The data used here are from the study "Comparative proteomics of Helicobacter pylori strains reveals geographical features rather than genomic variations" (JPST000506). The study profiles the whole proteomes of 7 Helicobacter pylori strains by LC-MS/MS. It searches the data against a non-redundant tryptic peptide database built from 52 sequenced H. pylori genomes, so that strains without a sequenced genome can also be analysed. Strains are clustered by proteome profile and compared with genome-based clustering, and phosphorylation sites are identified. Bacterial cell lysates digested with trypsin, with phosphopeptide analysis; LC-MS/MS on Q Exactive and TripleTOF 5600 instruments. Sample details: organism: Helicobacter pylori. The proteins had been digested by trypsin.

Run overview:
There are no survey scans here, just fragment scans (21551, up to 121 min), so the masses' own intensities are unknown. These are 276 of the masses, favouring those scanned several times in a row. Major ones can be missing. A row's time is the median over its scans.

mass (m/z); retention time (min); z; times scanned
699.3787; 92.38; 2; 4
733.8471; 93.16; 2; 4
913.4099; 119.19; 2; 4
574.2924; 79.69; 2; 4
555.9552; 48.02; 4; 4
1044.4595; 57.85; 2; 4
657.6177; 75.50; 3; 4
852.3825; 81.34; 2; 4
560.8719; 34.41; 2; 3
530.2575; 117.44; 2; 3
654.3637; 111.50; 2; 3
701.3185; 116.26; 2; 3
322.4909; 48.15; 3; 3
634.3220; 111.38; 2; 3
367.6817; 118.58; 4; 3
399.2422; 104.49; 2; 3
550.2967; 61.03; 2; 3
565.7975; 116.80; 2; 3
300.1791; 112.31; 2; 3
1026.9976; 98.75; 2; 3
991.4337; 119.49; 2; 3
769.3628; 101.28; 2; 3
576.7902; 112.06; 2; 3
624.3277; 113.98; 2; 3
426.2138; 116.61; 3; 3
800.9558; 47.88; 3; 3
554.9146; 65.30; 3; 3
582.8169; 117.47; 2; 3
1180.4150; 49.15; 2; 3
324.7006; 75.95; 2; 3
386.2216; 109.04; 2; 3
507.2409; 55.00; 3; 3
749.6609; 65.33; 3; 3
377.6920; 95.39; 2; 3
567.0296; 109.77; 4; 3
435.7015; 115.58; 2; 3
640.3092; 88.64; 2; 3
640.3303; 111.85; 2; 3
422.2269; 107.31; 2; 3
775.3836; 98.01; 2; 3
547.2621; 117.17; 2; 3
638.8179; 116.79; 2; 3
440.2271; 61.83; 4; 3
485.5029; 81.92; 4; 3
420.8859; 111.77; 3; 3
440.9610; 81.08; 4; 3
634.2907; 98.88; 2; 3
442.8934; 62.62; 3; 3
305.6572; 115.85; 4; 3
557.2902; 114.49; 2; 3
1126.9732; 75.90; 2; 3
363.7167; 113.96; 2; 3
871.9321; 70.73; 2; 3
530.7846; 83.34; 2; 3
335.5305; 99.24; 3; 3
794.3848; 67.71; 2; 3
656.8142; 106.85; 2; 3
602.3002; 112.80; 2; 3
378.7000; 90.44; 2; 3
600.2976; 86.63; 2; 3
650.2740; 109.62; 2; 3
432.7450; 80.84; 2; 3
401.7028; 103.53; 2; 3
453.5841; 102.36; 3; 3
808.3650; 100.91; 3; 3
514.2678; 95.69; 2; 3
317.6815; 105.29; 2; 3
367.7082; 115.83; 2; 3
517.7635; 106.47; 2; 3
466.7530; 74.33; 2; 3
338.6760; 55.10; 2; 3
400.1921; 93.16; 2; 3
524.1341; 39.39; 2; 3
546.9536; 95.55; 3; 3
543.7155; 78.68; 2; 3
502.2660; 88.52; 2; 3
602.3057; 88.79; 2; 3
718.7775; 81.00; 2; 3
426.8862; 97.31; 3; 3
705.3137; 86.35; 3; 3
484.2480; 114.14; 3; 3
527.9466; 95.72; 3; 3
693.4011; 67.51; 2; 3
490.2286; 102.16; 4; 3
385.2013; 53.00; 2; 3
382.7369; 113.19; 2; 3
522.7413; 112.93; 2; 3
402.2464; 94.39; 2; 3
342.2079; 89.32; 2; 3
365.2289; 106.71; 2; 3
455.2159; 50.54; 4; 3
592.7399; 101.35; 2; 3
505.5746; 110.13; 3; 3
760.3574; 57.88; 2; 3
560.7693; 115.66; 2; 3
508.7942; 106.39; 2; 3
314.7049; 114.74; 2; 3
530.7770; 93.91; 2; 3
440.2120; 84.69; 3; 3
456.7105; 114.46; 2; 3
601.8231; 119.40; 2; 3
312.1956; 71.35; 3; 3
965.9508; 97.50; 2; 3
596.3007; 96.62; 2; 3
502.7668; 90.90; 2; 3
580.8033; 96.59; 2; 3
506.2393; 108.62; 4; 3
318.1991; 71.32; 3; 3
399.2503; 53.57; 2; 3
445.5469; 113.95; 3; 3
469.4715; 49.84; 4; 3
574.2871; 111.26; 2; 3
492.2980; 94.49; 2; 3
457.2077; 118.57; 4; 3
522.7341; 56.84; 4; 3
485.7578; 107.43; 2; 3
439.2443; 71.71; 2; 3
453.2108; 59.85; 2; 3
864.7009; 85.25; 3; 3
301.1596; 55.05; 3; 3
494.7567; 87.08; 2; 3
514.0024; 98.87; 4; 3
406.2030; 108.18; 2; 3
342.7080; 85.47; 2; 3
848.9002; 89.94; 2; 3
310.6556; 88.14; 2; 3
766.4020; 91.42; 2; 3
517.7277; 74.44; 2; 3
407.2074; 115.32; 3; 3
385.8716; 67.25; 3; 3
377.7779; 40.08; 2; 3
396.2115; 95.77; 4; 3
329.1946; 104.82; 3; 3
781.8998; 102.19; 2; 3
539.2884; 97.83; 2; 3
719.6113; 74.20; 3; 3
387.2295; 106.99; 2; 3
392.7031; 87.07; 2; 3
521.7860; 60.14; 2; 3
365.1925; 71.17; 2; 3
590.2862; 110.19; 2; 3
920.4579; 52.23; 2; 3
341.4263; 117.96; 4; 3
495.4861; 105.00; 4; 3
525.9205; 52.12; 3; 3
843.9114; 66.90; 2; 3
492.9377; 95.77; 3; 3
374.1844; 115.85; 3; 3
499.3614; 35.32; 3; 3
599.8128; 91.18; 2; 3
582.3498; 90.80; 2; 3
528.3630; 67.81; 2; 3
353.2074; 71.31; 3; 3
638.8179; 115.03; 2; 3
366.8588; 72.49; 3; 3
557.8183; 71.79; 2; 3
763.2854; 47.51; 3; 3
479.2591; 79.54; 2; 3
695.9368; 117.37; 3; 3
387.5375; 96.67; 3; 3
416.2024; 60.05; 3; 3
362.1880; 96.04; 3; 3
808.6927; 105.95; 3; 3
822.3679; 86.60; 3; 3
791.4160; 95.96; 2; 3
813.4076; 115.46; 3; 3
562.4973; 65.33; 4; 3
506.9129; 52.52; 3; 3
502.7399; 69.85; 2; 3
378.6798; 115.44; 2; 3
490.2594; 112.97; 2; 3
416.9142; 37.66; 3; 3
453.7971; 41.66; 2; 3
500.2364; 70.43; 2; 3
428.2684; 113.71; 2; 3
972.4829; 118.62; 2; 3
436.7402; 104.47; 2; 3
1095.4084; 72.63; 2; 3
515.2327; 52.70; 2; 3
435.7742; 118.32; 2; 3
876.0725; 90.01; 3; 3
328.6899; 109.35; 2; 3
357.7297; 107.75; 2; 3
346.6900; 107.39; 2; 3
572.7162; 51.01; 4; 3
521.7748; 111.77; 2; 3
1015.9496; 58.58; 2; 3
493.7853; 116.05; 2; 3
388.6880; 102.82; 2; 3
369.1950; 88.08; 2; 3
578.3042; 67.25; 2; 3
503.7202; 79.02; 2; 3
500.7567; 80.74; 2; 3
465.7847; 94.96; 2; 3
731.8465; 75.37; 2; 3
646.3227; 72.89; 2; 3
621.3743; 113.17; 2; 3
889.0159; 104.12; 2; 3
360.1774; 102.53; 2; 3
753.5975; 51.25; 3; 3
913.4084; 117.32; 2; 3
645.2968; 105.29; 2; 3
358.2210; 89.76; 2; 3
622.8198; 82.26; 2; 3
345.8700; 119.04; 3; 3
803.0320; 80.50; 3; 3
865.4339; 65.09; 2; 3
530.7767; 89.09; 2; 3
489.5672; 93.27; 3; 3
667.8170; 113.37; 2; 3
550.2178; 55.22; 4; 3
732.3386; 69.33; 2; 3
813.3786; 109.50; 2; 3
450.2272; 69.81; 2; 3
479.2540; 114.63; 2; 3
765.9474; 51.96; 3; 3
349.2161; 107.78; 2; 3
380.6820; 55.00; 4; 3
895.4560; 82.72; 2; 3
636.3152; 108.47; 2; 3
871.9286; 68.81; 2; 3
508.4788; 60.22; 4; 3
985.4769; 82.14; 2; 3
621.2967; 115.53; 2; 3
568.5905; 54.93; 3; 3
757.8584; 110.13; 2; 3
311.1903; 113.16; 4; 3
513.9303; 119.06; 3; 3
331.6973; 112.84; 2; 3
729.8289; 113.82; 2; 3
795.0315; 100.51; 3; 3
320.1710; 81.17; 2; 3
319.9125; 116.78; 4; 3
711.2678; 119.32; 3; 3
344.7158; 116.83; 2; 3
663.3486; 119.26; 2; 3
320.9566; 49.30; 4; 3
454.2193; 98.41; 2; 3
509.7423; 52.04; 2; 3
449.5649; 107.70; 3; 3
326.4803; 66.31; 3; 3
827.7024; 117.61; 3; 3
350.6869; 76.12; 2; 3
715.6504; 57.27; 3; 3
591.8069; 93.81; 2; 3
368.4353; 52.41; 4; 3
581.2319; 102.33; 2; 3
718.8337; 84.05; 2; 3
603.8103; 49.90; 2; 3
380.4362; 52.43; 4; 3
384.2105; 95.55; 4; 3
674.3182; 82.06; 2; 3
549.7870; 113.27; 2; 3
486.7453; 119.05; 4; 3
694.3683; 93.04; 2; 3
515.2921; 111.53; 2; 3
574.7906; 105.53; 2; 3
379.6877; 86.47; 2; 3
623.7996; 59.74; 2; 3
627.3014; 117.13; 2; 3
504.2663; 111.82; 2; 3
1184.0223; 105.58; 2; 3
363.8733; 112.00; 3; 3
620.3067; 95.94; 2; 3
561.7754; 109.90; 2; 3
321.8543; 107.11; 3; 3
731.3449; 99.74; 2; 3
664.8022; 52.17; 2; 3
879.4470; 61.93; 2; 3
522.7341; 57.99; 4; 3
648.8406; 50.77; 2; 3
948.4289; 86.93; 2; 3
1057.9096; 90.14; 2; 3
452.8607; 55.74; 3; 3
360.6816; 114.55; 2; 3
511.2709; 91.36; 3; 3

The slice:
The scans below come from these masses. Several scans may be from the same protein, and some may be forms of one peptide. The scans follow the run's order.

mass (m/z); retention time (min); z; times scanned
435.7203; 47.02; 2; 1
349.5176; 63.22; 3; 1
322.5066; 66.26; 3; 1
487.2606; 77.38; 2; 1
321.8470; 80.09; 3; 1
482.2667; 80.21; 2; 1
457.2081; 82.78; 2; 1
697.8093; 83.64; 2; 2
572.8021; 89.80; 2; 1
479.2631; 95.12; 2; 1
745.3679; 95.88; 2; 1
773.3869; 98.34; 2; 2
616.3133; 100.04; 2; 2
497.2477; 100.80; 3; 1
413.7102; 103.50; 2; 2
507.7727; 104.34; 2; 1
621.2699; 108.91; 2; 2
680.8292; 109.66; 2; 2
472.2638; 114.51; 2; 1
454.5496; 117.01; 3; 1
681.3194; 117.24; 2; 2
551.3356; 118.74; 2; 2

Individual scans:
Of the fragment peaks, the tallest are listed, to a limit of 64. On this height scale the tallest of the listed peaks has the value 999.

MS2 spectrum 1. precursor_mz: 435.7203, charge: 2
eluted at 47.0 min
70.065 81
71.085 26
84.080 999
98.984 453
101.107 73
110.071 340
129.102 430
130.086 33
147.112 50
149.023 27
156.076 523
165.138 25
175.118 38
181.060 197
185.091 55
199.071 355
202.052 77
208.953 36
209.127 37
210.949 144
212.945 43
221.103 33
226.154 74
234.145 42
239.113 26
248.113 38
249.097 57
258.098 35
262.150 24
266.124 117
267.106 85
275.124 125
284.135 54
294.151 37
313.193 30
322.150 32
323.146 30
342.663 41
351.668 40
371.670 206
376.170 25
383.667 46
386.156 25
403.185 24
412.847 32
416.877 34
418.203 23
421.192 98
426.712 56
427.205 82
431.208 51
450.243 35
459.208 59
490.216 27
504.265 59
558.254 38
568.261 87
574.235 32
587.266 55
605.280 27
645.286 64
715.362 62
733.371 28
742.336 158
Peak labels:
156.076 y1
284.135 y2
421.192 y3
558.254 y4
645.286 y5
323.146 y5++
742.336 y6
371.670 y6++
226.154 b2
313.193 b3
450.243 b4
294.151 b5++
715.362 b6
266.124 y2-H2O
267.106 y2-NH3
403.185 y3-H2O
209.127 b2-NH3
101.107 a1
426.712 prec-H2O++
427.205 prec-NH3++
322.150 internal PSH
459.208 internal PSHH
490.216 internal SHHQ
587.266 internal PSHHQ
70.065 immonium P
84.080 immonium K-NH3
110.071 immonium H
Match: KPSHHQH (99%)

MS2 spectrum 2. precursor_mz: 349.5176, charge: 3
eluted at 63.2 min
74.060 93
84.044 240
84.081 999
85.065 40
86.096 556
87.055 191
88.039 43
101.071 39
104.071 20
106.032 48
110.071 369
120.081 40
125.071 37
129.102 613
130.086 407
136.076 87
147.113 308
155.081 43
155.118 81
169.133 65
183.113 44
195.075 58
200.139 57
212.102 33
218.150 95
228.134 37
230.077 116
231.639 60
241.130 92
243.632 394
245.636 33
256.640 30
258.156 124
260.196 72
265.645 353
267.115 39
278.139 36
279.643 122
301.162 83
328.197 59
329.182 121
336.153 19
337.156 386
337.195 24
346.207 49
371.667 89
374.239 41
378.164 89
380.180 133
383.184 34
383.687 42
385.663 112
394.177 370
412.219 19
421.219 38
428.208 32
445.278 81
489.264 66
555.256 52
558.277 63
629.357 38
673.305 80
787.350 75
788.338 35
Peak labels:
147.113 y1
74.060 y1++
260.196 y2
374.239 y3
489.264 y4
258.156 b2
421.219 b3
558.277 b4
279.643 b4++
673.305 b5
337.156 b5++
787.350 b6
394.177 b6++
129.102 y1-H2O
130.086 y1-NH3
241.130 b2-NH3
385.663 b6-NH3++
200.139 internal NL-CO
228.134 internal NL
230.077 internal DN
84.081 immonium K-NH3
86.096 immonium L/I
87.055 immonium N
88.039 immonium D
110.071 immonium H
136.076 immonium Y
Match: TRYHDNLK (99%)

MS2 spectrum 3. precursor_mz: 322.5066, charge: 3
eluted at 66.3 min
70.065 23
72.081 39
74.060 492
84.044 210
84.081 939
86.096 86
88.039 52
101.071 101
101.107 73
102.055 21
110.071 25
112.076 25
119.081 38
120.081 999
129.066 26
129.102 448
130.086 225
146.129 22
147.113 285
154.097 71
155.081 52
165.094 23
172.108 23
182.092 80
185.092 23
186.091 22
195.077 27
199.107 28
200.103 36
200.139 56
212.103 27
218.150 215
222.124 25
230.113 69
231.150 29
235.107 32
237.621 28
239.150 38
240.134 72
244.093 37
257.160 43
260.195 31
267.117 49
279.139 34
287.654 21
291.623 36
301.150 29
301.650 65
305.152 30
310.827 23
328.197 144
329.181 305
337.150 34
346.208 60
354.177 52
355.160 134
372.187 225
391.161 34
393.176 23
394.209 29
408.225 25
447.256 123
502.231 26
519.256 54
Peak labels:
147.113 y1
74.060 y1++
218.150 y2
346.208 y3
447.256 y4
257.160 b2
372.187 b3
519.256 b4
129.102 y1-H2O
130.086 y1-NH3
200.139 y2-H2O
328.197 y3-H2O
329.181 y3-NH3
165.094 y3-NH3++
239.150 b2-H2O
240.134 b2-NH3
120.081 b2-H2O++
354.177 b3-H2O
355.160 b3-NH3
502.231 b4-NH3
301.650 b5-H2O++
101.107 a1
172.108 internal QA-CO
200.103 internal QA
212.103 internal TQ-H2O
230.113 internal TQ
244.093 internal QD
301.150 internal TQA
391.161 internal QDF
84.044 immonium Q-NH3
84.081 immonium K-NH3
88.039 immonium D
101.071 immonium Q
Match: KQDFTQAK (99%)

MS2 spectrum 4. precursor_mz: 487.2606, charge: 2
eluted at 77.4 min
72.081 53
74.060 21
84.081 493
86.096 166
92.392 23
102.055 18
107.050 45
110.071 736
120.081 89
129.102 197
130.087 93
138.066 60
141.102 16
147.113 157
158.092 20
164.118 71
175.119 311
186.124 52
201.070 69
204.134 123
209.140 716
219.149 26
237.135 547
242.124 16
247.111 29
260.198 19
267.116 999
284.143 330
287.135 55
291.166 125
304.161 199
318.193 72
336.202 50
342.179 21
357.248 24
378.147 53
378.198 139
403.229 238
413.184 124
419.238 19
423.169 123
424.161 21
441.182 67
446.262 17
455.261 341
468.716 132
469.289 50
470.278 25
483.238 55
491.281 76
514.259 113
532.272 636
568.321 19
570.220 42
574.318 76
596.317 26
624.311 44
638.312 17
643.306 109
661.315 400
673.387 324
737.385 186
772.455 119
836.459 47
Peak labels:
147.113 y1
204.134 y2
291.166 y3
378.198 y4
491.281 y5
638.312 y6
737.385 y7
836.459 y8
237.135 b2
336.202 b3
483.238 b4
242.124 b4++
596.317 b5
342.179 b6++
129.102 y1-H2O
130.087 y1-NH3
186.124 y2-H2O
574.318 y6-CH4SO
673.387 y7-CH4SO
772.455 y8-CH4SO
318.193 b3-H2O
419.238 b4-CH4SO
209.140 a2
455.261 prec-CH4SO++
72.081 immonium V
84.081 immonium K-NH3
86.096 immonium L/I
110.071 immonium H
Match: HVVM[Oxidation]ISSGK (99%)

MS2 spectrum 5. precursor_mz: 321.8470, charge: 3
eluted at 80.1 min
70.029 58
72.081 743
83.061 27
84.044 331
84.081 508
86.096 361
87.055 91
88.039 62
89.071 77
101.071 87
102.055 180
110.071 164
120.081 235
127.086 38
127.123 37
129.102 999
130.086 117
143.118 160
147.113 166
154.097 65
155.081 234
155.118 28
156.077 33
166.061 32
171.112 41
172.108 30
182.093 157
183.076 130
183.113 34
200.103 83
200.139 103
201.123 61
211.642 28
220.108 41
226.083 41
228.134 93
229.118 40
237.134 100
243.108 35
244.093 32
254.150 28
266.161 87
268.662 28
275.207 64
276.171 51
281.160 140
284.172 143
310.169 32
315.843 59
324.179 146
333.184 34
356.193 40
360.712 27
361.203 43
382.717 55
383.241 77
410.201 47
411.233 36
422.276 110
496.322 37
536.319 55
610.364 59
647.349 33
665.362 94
Peak labels:
147.113 y1
275.207 y2
422.276 y3
211.642 y3++
536.319 y4
268.662 y4++
665.362 y5
333.184 y5++
382.717 y6++
200.103 b2
129.102 y1-H2O
130.086 y1-NH3
647.349 y5-H2O
324.179 y5-H2O++
182.093 b2-H2O
183.076 b2-NH3
281.160 b3-H2O
410.201 b4-H2O
101.071 a1
172.108 a2
315.843 prec-H2O+++
72.081 immonium V
84.044 immonium E-H2O
84.081 immonium K-NH3
87.055 immonium N
102.055 immonium E
120.081 immonium F
Match: QAVENFKK (99%)

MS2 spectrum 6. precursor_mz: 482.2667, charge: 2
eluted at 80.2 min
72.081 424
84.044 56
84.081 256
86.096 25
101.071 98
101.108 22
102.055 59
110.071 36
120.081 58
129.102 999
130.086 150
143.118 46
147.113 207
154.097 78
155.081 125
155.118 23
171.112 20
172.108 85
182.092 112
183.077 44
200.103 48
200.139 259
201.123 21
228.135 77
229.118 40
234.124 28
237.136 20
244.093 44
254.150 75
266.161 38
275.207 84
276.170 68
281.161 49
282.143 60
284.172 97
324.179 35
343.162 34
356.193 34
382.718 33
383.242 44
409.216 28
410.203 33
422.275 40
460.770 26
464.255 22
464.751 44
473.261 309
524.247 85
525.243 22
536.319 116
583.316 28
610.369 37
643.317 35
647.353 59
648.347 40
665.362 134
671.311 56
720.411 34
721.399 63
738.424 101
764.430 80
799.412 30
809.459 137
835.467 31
Same neutral mass as scan 5, in a different charge state and at about the same time. The peaks in common include that scan's b2, y1, y2, y3, y4, y5 and y6++.
Peak labels:
147.113 y1
275.207 y2
422.275 y3
536.319 y4
665.362 y5
764.430 y6
382.718 y6++
835.467 y7
200.103 b2
409.216 b7++
129.102 y1-H2O
130.086 y1-NH3
647.353 y5-H2O
324.179 y5-H2O++
182.092 b2-H2O
183.077 b2-NH3
281.161 b3-H2O
282.143 b3-NH3
410.203 b4-H2O
524.247 b5-H2O
671.311 b6-H2O
799.412 b7-H2O
101.071 a1
172.108 a2
473.261 prec-H2O++
143.118 internal AV-CO
171.112 internal AV
201.123 internal VE-CO
229.118 internal VE
244.093 internal EN
276.170 internal FK
343.162 internal VEN
72.081 immonium V
84.044 immonium E-H2O
84.081 immonium K-NH3
101.108 immonium K
102.055 immonium E
120.081 immonium F
Match: QAVENFKK (99%)

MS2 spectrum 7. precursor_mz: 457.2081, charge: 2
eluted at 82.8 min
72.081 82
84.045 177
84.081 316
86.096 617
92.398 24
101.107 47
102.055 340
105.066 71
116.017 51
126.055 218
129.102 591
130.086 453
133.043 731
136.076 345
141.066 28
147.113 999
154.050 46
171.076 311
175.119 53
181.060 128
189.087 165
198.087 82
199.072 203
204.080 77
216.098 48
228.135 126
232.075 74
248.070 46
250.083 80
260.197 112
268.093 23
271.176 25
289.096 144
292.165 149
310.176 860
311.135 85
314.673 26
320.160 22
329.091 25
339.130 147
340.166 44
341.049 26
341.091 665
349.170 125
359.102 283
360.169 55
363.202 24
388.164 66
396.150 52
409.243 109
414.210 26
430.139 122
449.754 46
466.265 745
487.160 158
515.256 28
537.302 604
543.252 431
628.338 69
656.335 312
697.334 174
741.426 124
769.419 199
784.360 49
Peak labels:
147.113 y1
310.176 y2
409.243 y3
466.265 y4
537.302 y5
697.334 y6
349.170 y6++
784.360 y7
129.102 y1-H2O
130.086 y1-NH3
292.165 y2-H2O
199.072 b2-H2O
359.102 b3-H2O
430.139 b4-H2O
487.160 b5-H2O
102.055 a1
189.087 a2
204.080 internal C[Carbamidomethyl]A-CO
228.135 internal AGV
232.075 internal C[Carbamidomethyl]A
248.070 internal SC[Carbamidomethyl]
289.096 internal C[Carbamidomethyl]AG
320.160 internal GVY
388.164 internal C[Carbamidomethyl]AGV
72.081 immonium V
84.045 immonium E-H2O
84.081 immonium K-NH3
101.107 immonium K
133.043 immonium C(cam)
136.076 immonium Y
Match: ESC[Carbamidomethyl]AGVYK (99%)

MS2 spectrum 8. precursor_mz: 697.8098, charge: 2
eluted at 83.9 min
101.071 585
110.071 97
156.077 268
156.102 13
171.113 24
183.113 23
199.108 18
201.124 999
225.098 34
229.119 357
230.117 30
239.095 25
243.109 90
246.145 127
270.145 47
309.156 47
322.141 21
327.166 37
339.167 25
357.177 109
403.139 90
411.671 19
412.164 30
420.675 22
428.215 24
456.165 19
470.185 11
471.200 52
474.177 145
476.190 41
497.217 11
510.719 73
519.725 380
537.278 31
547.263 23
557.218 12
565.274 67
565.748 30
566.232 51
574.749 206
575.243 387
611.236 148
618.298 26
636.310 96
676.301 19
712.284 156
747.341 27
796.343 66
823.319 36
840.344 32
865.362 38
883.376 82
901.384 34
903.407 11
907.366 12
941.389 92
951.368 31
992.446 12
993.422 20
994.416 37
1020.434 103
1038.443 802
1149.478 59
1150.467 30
Peak labels:
156.077 y1
243.109 y2
403.139 y3
474.177 y4
611.236 y5
712.284 y6
840.344 y7
420.675 y7++
941.389 y8
471.200 y8++
1038.443 y9
519.725 y9++
229.119 b2
357.177 b3
225.098 y2-H2O
456.165 y4-H2O
823.319 y7-NH3
411.671 y7-H2O++
412.164 y7-NH3++
1020.434 y9-H2O
510.719 y9-H2O++
1149.478 y10-NH3
574.749 y10-H2O++
575.243 y10-NH3++
339.167 b3-H2O
201.124 a2
171.113 internal PT-CO
199.108 internal PT
309.156 internal QPT-H2O
327.166 internal QPT
428.215 internal PTQT
470.185 internal THAC[Carbamidomethyl]
565.274 internal PTQTH
636.310 internal PTQTHA
101.071 immonium Q
110.071 immonium H
Match: DIQPTQTHAC[Carbamidomethyl]SH (99%)

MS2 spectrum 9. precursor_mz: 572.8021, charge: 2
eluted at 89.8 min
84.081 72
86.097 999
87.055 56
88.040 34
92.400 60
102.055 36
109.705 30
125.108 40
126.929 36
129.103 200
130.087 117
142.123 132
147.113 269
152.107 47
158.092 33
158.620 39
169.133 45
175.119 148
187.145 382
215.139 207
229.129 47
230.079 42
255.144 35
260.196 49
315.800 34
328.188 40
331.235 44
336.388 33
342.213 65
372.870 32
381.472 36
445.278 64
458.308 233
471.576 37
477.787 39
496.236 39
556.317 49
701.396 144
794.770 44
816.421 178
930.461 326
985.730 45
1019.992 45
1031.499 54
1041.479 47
Peak labels:
147.113 y1
260.196 y2
331.235 y3
445.278 y4
701.396 y6
816.421 y7
930.461 y8
215.139 b2
129.103 y1-H2O
130.087 y1-NH3
556.317 y5-NH3
187.145 a2
230.079 internal ND
84.081 immonium K-NH3
86.097 immonium L/I
87.055 immonium N
88.040 immonium D
Match: LTNDQQNAIK (99%)

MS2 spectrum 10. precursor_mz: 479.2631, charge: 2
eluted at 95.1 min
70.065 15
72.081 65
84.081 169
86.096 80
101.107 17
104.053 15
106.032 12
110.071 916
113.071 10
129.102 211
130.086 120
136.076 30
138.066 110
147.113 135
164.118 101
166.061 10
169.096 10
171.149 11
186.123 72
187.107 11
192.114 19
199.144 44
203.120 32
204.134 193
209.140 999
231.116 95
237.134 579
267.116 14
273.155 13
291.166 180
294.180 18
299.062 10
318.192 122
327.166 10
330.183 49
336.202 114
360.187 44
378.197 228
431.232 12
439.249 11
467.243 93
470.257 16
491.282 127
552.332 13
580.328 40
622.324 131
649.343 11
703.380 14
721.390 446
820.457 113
Against scan 4, this peptide measures about 16.00 Da lighter. Recurring here: that scan's b2, b3, y1, y2, y3, y4 and y5. Moved by the same mass: scan 4's b4 to 467.243, b5 to 580.328, y6 to 622.324, y7 to 721.390, y8 to 820.457.
Peak labels:
147.113 y1
204.134 y2
291.166 y3
378.197 y4
491.282 y5
622.324 y6
721.390 y7
820.457 y8
237.134 b2
336.202 b3
467.243 b4
580.328 b5
129.102 y1-H2O
130.086 y1-NH3
186.123 y2-H2O
187.107 y2-NH3
273.155 y3-H2O
360.187 y4-H2O
703.380 y7-H2O
318.192 b3-H2O
649.343 b6-H2O
209.140 a2
439.249 a4
552.332 a5
470.257 prec-H2O++
171.149 internal VV-CO
199.144 internal VV
203.120 internal VM-CO
231.116 internal VM
330.183 internal VVM
431.232 internal VMIS
72.081 immonium V
84.081 immonium K-NH3
86.096 immonium L/I
101.107 immonium K
104.053 immonium M
110.071 immonium H
Match: HVVMISSGK (99%)

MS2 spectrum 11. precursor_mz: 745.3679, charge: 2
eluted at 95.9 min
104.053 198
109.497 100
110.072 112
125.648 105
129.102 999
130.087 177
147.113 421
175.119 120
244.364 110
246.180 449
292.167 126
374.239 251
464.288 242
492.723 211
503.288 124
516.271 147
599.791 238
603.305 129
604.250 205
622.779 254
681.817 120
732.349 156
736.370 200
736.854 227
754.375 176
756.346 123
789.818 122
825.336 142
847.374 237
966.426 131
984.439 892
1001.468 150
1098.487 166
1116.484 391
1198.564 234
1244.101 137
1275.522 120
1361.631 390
Peak labels:
147.113 y1
246.180 y2
374.239 y3
603.305 y5
732.349 y6
847.374 y7
984.439 y8
492.723 y8++
1198.564 y10
599.791 y10++
1361.631 y11
292.167 b2
1001.468 b8
1116.484 b9
622.779 b10++
129.102 y1-H2O
130.087 y1-NH3
966.426 y8-H2O
1098.487 b9-H2O
736.370 prec-H2O++
736.854 prec-NH3++
110.072 immonium H
Match: KYTIHDENN[Deamidated]QVK (95%)

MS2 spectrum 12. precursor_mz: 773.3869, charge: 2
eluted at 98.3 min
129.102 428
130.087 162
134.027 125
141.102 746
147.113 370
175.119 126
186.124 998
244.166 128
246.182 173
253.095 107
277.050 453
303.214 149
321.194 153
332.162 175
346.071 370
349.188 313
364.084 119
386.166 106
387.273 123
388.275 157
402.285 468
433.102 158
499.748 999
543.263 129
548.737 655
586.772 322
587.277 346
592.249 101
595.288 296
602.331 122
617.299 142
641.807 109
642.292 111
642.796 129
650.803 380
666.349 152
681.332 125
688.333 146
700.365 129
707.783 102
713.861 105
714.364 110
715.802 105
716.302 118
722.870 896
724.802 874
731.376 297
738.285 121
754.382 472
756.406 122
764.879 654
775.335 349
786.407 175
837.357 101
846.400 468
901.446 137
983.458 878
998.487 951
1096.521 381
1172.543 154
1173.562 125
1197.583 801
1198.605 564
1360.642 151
Compared with scan 11, the neutral mass is about 56.04 Da heavier. The peaks in common include scan 11's y1 and y2. Shifted by that mass, divided by the ion's charge: that scan's b9 to 1172.543, b10++ to 650.803.
Peak labels:
147.113 y1
246.182 y2
602.331 y5
731.376 y6
846.400 y7
983.458 y8
1197.583 y10
1360.642 y11
186.124 b1
349.188 b2
1172.543 b9
586.772 b9++
650.803 b10++
129.102 y1-H2O
130.087 y1-NH3
332.162 b2-NH3
641.807 b10-H2O++
642.292 b10-NH3++
321.194 a2
764.879 prec-NH3++
587.277 b9++ iso1
642.796 b10-NH3++ iso1
Match: [Carbamidomethyl]-KYTIHDENNQVK (70%) or K[Carbamidomethyl]YTIHDENNQVK (20%)
Positional isomers that this scan does not fully resolve.

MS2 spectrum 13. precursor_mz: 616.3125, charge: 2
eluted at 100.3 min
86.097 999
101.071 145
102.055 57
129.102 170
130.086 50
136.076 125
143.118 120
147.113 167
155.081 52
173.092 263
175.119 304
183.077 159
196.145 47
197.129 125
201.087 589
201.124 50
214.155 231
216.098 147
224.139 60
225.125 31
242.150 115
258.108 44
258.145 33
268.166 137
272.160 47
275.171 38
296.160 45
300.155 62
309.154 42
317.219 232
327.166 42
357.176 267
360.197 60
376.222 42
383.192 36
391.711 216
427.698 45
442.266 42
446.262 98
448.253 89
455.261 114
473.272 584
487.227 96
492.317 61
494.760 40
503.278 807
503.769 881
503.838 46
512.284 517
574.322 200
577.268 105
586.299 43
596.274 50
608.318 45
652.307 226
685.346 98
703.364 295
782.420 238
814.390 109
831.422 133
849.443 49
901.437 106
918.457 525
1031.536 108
Peak labels:
147.113 y1
275.171 y2
376.222 y3
473.272 y4
574.322 y5
703.364 y6
831.422 y7
918.457 y8
1031.536 y9
201.087 b2
129.102 y1-H2O
130.086 y1-NH3
258.145 y2-NH3
455.261 y4-H2O
685.346 y6-H2O
814.390 y7-NH3
901.437 y8-NH3
183.077 b2-H2O
296.160 b3-H2O
383.192 b4-H2O
102.055 a1
173.092 a2
201.124 internal IS
216.098 internal SQ
258.108 internal QE
272.160 internal AIS
300.155 internal TPT
309.154 internal PTQ-H2O
327.166 internal PTQ
86.097 immonium L/I
101.071 immonium Q
Match: EAISQETPTQK (99%)

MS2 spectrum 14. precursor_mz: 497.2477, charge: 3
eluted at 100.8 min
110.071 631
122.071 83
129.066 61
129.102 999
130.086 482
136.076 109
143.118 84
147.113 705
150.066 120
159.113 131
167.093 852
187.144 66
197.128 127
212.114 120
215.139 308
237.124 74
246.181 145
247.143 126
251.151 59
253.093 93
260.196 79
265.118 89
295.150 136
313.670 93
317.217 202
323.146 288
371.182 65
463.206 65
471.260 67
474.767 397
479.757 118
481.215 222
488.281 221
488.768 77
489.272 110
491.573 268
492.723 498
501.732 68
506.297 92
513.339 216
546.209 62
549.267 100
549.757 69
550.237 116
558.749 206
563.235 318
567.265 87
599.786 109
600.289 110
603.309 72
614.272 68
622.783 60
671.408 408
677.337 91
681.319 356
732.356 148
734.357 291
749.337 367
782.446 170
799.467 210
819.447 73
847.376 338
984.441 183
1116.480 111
The same neutral mass as scan 11, in a different charge state, but 5 min later. A modification may sit on another residue here, which would move the fragments between the two sites. The peaks in common include scan 11's y1, y2, y5, y6, y7, y8, y8++ and y10++.
Peak labels:
147.113 y1
246.181 y2
488.281 y4
603.309 y5
732.356 y6
847.376 y7
984.441 y8
492.723 y8++
549.267 y9++
599.786 y10++
681.319 y11++
506.297 b4
501.732 b8++
1116.480 b9
558.749 b9++
622.783 b10++
129.102 y1-H2O
130.086 y1-NH3
471.260 y4-NH3
489.272 b4-NH3
313.670 b5-NH3++
371.182 b6-NH3++
550.237 b9-NH3++
614.272 b10-NH3++
491.573 prec-NH3+++
187.144 internal TI-CO
197.128 internal TI-H2O
215.139 internal TI
237.124 internal YT-CO
251.151 internal IH
253.093 internal HD
265.118 internal YT
110.071 immonium H
136.076 immonium Y
600.289 y10++ iso1
Match: KYTIHDEN[Deamidated]NQVK (98%)

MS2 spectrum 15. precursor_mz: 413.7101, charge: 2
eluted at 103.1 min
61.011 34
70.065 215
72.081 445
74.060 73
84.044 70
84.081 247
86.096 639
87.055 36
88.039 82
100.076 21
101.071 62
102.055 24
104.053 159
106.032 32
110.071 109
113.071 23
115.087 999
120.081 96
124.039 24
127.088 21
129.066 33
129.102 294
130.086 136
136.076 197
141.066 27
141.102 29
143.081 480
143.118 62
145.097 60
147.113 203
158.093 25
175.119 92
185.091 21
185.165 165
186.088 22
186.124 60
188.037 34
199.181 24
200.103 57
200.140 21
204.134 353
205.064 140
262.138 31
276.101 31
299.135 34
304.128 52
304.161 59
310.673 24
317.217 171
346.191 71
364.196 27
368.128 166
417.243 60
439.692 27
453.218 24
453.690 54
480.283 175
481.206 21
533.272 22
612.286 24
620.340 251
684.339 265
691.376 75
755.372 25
Peak labels:
147.113 y1
204.134 y2
317.217 y3
480.283 y4
684.339 y6
755.372 y7
143.081 b2
200.103 b3
129.102 y1-H2O
130.086 y1-NH3
186.124 y2-H2O
620.340 y6-CH4SO
691.376 y7-CH4SO
115.087 a2
101.071 internal AG-CO
129.066 internal AG
205.064 internal GM[Oxidation]
276.101 internal AGM[Oxidation]
368.128 internal GM[Oxidation]Y
84.081 immonium K-NH3
86.096 immonium L/I
104.053 immonium M
136.076 immonium Y
Match: AAGM[Oxidation]YLGK (99%)

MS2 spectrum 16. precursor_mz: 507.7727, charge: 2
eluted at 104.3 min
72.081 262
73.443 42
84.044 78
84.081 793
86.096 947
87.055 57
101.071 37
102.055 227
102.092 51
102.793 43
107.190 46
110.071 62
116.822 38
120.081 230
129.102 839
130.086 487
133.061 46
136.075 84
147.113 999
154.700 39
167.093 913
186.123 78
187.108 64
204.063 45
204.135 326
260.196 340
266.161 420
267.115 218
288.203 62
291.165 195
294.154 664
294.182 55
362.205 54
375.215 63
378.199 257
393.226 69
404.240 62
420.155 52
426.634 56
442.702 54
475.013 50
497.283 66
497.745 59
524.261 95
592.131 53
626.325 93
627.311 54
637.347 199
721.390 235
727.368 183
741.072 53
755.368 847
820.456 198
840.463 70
Relative to scan 10, this peptide measures about 57.02 Da heavier. The peaks in common include scan 10's y1, y2, y3, y4, y7 and y8. Shifted by that mass: that scan's b2 to 294.154, b3 to 393.226, b4 to 524.261, b5 to 637.347.
Peak labels:
147.113 y1
204.135 y2
291.165 y3
378.199 y4
721.390 y7
820.456 y8
294.154 b2
393.226 b3
524.261 b4
637.347 b5
129.102 y1-H2O
130.086 y1-NH3
186.123 y2-H2O
187.108 y2-NH3
375.215 b3-H2O
167.093 a1
266.161 a2
72.081 immonium V
84.081 immonium K-NH3
86.096 immonium L/I
110.071 immonium H
Match: H[Carbamidomethyl]VVMISSGK (55%) or [Carbamidomethyl]-HVVMISSGK (35%)
Positional isomers that this scan does not fully resolve.

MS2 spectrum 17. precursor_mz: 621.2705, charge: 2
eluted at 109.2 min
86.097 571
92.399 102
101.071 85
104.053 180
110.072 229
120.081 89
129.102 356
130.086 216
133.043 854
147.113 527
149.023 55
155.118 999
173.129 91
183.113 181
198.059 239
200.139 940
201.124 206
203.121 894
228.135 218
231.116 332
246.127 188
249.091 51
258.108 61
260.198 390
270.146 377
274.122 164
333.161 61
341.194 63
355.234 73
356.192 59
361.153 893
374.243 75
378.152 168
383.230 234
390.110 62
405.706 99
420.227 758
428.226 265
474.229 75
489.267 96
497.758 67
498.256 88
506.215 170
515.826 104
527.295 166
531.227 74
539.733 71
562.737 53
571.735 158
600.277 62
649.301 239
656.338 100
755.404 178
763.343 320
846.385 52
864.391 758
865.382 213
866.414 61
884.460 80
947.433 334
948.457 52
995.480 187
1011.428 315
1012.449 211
Peak labels:
147.113 y1
260.198 y2
374.243 y3
489.267 y4
649.301 y5
763.343 y6
864.391 y7
1011.428 y8
506.215 y8++
571.735 y9++
231.116 b2
378.152 b3
129.102 y1-H2O
130.086 y1-NH3
846.385 y7-H2O
947.433 y8-CH4SO
562.737 y9-H2O++
203.121 a2
390.110 internal NC[Carbamidomethyl]D
86.097 immonium L/I
104.053 immonium M
133.043 immonium C(cam)
Match: VMM[Oxidation]TNC[Carbamidomethyl]DNLK (50%) or VMM[Oxidation]TNC[Carbamidomethyl]DNIK (50%)
The I/L forms fit the peaks equally well.

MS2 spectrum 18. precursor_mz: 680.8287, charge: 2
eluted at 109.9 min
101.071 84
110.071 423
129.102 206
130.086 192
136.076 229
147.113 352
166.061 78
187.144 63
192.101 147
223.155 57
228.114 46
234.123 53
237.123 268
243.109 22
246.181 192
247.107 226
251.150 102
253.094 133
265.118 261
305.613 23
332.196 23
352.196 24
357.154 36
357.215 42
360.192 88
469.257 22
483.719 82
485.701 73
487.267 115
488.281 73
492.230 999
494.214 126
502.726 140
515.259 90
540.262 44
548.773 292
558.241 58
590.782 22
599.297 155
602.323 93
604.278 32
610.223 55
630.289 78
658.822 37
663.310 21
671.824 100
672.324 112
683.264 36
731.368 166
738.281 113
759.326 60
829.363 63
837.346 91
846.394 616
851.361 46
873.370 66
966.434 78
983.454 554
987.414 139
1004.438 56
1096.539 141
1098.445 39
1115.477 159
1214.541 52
Against scan 11, this peptide measures about 129.08 Da lighter. The peaks in common include scan 11's y1 and y2. Shifted by that mass, divided by the ion's charge: that scan's b9 to 987.414 (b8 here), b10++ to 558.241 (b9++ here).
Peak labels:
147.113 y1
246.181 y2
488.281 y4
602.323 y5
731.368 y6
846.394 y7
983.454 y8
492.230 y8++
1096.539 y9
548.773 y9++
599.297 y10++
265.118 b2
515.259 b4
630.289 b5
759.326 b6
873.370 b7
987.414 b8
494.214 b8++
1115.477 b9
558.241 b9++
1214.541 b10
129.102 y1-H2O
130.086 y1-NH3
357.215 y3-NH3
829.363 y7-NH3
966.434 y8-NH3
483.719 y8-NH3++
540.262 y9-NH3++
590.782 y10-NH3++
247.107 b2-H2O
360.192 b3-H2O
485.701 b8-NH3++
1098.445 b9-NH3
237.123 a2
487.267 a4
671.824 prec-H2O++
223.155 internal IH-CO
243.109 internal NQ
251.150 internal IH
253.094 internal HD
352.196 internal TIH
357.154 internal NNQ
101.071 immonium Q
110.071 immonium H
136.076 immonium Y
672.324 prec-H2O++ iso1
Match: YTIHDENNQVK (99%)

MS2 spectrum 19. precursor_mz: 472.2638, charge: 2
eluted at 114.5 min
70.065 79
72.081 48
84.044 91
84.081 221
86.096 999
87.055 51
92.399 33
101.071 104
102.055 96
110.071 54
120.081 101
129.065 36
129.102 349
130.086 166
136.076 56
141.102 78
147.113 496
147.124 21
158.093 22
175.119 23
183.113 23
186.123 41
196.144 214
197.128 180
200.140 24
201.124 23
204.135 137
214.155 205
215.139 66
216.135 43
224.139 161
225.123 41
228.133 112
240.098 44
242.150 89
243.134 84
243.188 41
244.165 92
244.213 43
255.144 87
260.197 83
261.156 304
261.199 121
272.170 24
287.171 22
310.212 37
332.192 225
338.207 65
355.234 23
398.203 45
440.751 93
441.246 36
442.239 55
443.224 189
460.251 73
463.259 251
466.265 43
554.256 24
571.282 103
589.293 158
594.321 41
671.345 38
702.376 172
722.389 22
Peak labels: none
Match: no peptide assigned

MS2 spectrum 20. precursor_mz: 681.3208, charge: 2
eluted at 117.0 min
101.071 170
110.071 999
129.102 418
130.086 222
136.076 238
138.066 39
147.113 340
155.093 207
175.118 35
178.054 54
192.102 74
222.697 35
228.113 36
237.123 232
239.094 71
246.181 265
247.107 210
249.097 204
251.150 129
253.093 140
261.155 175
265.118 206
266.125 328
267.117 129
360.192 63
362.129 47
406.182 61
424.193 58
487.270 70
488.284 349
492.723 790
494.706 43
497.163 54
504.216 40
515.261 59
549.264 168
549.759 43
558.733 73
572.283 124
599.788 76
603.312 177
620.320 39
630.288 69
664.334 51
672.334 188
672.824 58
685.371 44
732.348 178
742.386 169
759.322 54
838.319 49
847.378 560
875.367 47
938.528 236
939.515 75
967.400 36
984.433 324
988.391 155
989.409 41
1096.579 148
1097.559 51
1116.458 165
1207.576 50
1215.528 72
Relative to scan 18, the neutral mass is about 0.98 Da heavier. Recurring here: that scan's b2, b4, b5, y1, y2 and y4. Shifted by that mass, divided by the ion's charge: scan 18's b8++ to 494.706, b9 to 1116.458, b9++ to 558.733, b10 to 1215.528, y5 to 603.312.
Peak labels:
147.113 y1
246.181 y2
488.284 y4
603.312 y5
732.348 y6
847.378 y7
424.193 y7++
984.433 y8
492.723 y8++
549.264 y9++
599.788 y10++
265.118 b2
515.261 b4
630.288 b5
494.706 b8++
1116.458 b9
558.733 b9++
1215.528 b10
129.102 y1-H2O
130.086 y1-NH3
247.107 b2-H2O
360.192 b3-H2O
237.123 a2
251.150 internal IH
253.093 internal HD
497.163 internal HDEN[Deamidated]
101.071 immonium Q
110.071 immonium H
136.076 immonium Y
Match: YTIHDEN[Deamidated]NQVK (90%) or YTIHDENN[Deamidated]QVK (5%)
Positional isomers that this scan does not fully resolve.

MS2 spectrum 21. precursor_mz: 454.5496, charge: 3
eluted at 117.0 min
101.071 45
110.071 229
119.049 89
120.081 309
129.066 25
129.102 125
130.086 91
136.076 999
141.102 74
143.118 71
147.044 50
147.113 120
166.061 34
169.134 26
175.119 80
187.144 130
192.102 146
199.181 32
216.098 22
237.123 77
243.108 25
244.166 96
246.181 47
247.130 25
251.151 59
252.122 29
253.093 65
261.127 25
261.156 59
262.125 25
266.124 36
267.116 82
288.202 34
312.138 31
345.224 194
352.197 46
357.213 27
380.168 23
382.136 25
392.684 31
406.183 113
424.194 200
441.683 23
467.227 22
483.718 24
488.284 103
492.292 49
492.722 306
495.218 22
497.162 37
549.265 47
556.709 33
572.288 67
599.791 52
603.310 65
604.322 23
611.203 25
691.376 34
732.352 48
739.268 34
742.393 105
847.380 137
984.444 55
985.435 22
The same neutral mass as scan 20, in a different charge state and at about the same time. Shared peaks include that scan's y5, y6, y7, y7++, y8, y8++, y9++ and y10++.
Peak labels:
147.113 y1
246.181 y2
488.284 y4
603.310 y5
732.352 y6
847.380 y7
424.194 y7++
984.444 y8
492.722 y8++
549.265 y9++
599.791 y10++
380.168 b6++
129.102 y1-H2O
130.086 y1-NH3
357.213 y3-NH3
483.718 y8-H2O++
237.123 a2
243.108 internal NQ
251.151 internal IH
253.093 internal HD
352.197 internal TIH
382.136 internal HDE
467.227 internal TIHD
495.218 internal IHDE
497.162 internal HDEN[Deamidated]
101.071 immonium Q
110.071 immonium H
136.076 immonium Y
Match: YTIHDEN[Deamidated]NQVK (95%)

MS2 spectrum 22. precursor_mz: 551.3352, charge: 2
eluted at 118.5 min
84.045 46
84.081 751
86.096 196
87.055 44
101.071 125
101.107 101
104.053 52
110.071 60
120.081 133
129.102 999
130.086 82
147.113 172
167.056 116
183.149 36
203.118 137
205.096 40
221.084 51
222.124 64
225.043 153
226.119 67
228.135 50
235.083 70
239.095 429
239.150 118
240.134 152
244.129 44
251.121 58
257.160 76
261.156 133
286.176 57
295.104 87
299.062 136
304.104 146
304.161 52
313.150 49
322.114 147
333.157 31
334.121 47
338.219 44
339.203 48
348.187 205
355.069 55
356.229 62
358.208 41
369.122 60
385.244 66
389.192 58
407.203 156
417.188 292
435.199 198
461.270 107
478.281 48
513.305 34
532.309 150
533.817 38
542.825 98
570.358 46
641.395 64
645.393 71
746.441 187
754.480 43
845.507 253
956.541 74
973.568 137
Peak labels:
147.113 y1
261.156 y2
348.187 y3
461.270 y4
532.309 y5
645.393 y6
746.441 y7
845.507 y8
973.568 y9
257.160 b2
356.229 b3
570.358 b5
641.395 b6
754.480 b7
478.281 b9++
129.102 y1-H2O
130.086 y1-NH3
244.129 y2-NH3
956.541 y9-NH3
239.150 b2-H2O
240.134 b2-NH3
338.219 b3-H2O
339.203 b3-NH3
101.107 a1
542.825 prec-NH3++
286.176 internal TIA
385.244 internal VTIA
84.045 immonium Q-NH3
84.081 immonium K-NH3
86.096 immonium L/I
87.055 immonium N
101.071 immonium Q
Match: KQVTIAISNK (99%)

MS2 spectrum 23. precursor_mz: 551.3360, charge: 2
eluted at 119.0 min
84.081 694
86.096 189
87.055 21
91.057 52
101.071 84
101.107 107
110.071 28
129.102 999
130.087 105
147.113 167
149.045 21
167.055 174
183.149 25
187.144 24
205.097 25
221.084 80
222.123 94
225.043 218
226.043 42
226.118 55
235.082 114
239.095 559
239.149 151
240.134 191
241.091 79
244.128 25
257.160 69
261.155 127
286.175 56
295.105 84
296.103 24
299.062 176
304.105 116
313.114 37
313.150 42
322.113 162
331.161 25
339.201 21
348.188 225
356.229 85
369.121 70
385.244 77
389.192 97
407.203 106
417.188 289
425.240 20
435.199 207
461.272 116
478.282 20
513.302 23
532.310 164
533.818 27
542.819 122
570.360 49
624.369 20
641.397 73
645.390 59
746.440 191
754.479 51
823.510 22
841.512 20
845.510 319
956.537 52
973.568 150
The same precursor as scan 22. Recurring here: scan 22's y2, y3, y4, y5, y6, y7, y8 and y9.
Peak labels:
147.113 y1
261.155 y2
348.188 y3
461.272 y4
532.310 y5
645.390 y6
746.440 y7
845.510 y8
973.568 y9
257.160 b2
356.229 b3
570.360 b5
641.397 b6
754.479 b7
841.512 b8
478.282 b9++
129.102 y1-H2O
130.087 y1-NH3
244.128 y2-NH3
331.161 y3-NH3
956.537 y9-NH3
239.149 b2-H2O
240.134 b2-NH3
339.201 b3-NH3
624.369 b6-NH3
823.510 b8-H2O
101.107 a1
542.819 prec-NH3++
286.175 internal TIA
385.244 internal VTIA
84.081 immonium K-NH3
86.096 immonium L/I
87.055 immonium N
101.071 immonium Q
Match: KQVTIAISNK (99%)

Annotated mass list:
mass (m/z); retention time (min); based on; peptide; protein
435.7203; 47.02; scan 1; KPSHHQH; DUF1104 domain-containing protein (A0A7K1P2U7)
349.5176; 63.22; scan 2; TRYHDNLK; Uncharacterized protein (A0A496H341)
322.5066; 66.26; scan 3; KQDFTQAK; hcpA
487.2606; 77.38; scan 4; HVVM[Oxidation]ISSGK; mrp
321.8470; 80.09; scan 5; QAVENFKK; hcpA
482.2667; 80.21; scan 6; QAVENFKK; hcpA
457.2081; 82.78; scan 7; ESC[Carbamidomethyl]AGVYK; Uncharacterized protein (A0A496H341)
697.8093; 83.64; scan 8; DIQPTQTHAC[Carbamidomethyl]SH; mrp
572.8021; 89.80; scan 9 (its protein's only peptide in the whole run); LTNDQQNAIK; ATP-dependent DNA helicase RecG (A0A6F8EHY5) (rests on one peptide)
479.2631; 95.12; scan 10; HVVMISSGK; mrp
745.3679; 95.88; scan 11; KYTIHDENN[Deamidated]QVK; rpsQ
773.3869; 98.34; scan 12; [Carbamidomethyl]-KYTIHDENNQVK (site uncertain); rpsQ
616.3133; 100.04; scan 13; EAISQETPTQK; a variant or close relative of Type I restriction endonuclease (A0AB36S1H1)
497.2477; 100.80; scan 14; KYTIHDEN[Deamidated]NQVK; rpsQ
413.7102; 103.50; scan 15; AAGM[Oxidation]YLGK; nifU
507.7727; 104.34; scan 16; H[Carbamidomethyl]VVMISSGK (site uncertain); mrp
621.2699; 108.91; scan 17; VMM[Oxidation]TNC[Carbamidomethyl]DNLK (I or L uncertain); Uncharacterized protein (A0A496H341)
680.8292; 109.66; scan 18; YTIHDENNQVK; rpsQ
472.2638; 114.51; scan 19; unknown; -
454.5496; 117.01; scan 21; YTIHDEN[Deamidated]NQVK; rpsQ
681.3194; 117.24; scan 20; YTIHDEN[Deamidated]NQVK (site uncertain); rpsQ
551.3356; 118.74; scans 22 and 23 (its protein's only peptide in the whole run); KQVTIAISNK; HP_1446 (rests on one peptide)

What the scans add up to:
- Scans 2, 7 and 17: 3 peptides of Uncharacterized protein (DD751_05510, A0A496H341). These scans cover residues 55-64, 97-104 and 162-169 of its 362 residues.
- Scans 3, 5 and 6: 2 peptides of Beta-lactamase (hcpA, A5JG67). These scans cover residues 42-49 and 223-230 of its 250 residues.
- Scans 4, 8, 10 and 16: 2 peptides of Iron-sulfur cluster carrier protein (mrp, O24999). These scans cover residues 98-106 and 357-368 of its 368 residues.
- Scans 11, 12, 14, 18, 20 and 21: 2 peptides of Small ribosomal subunit protein uS17 (rpsQ, P66449). These scans cover residues 46-57 of its 86 residues.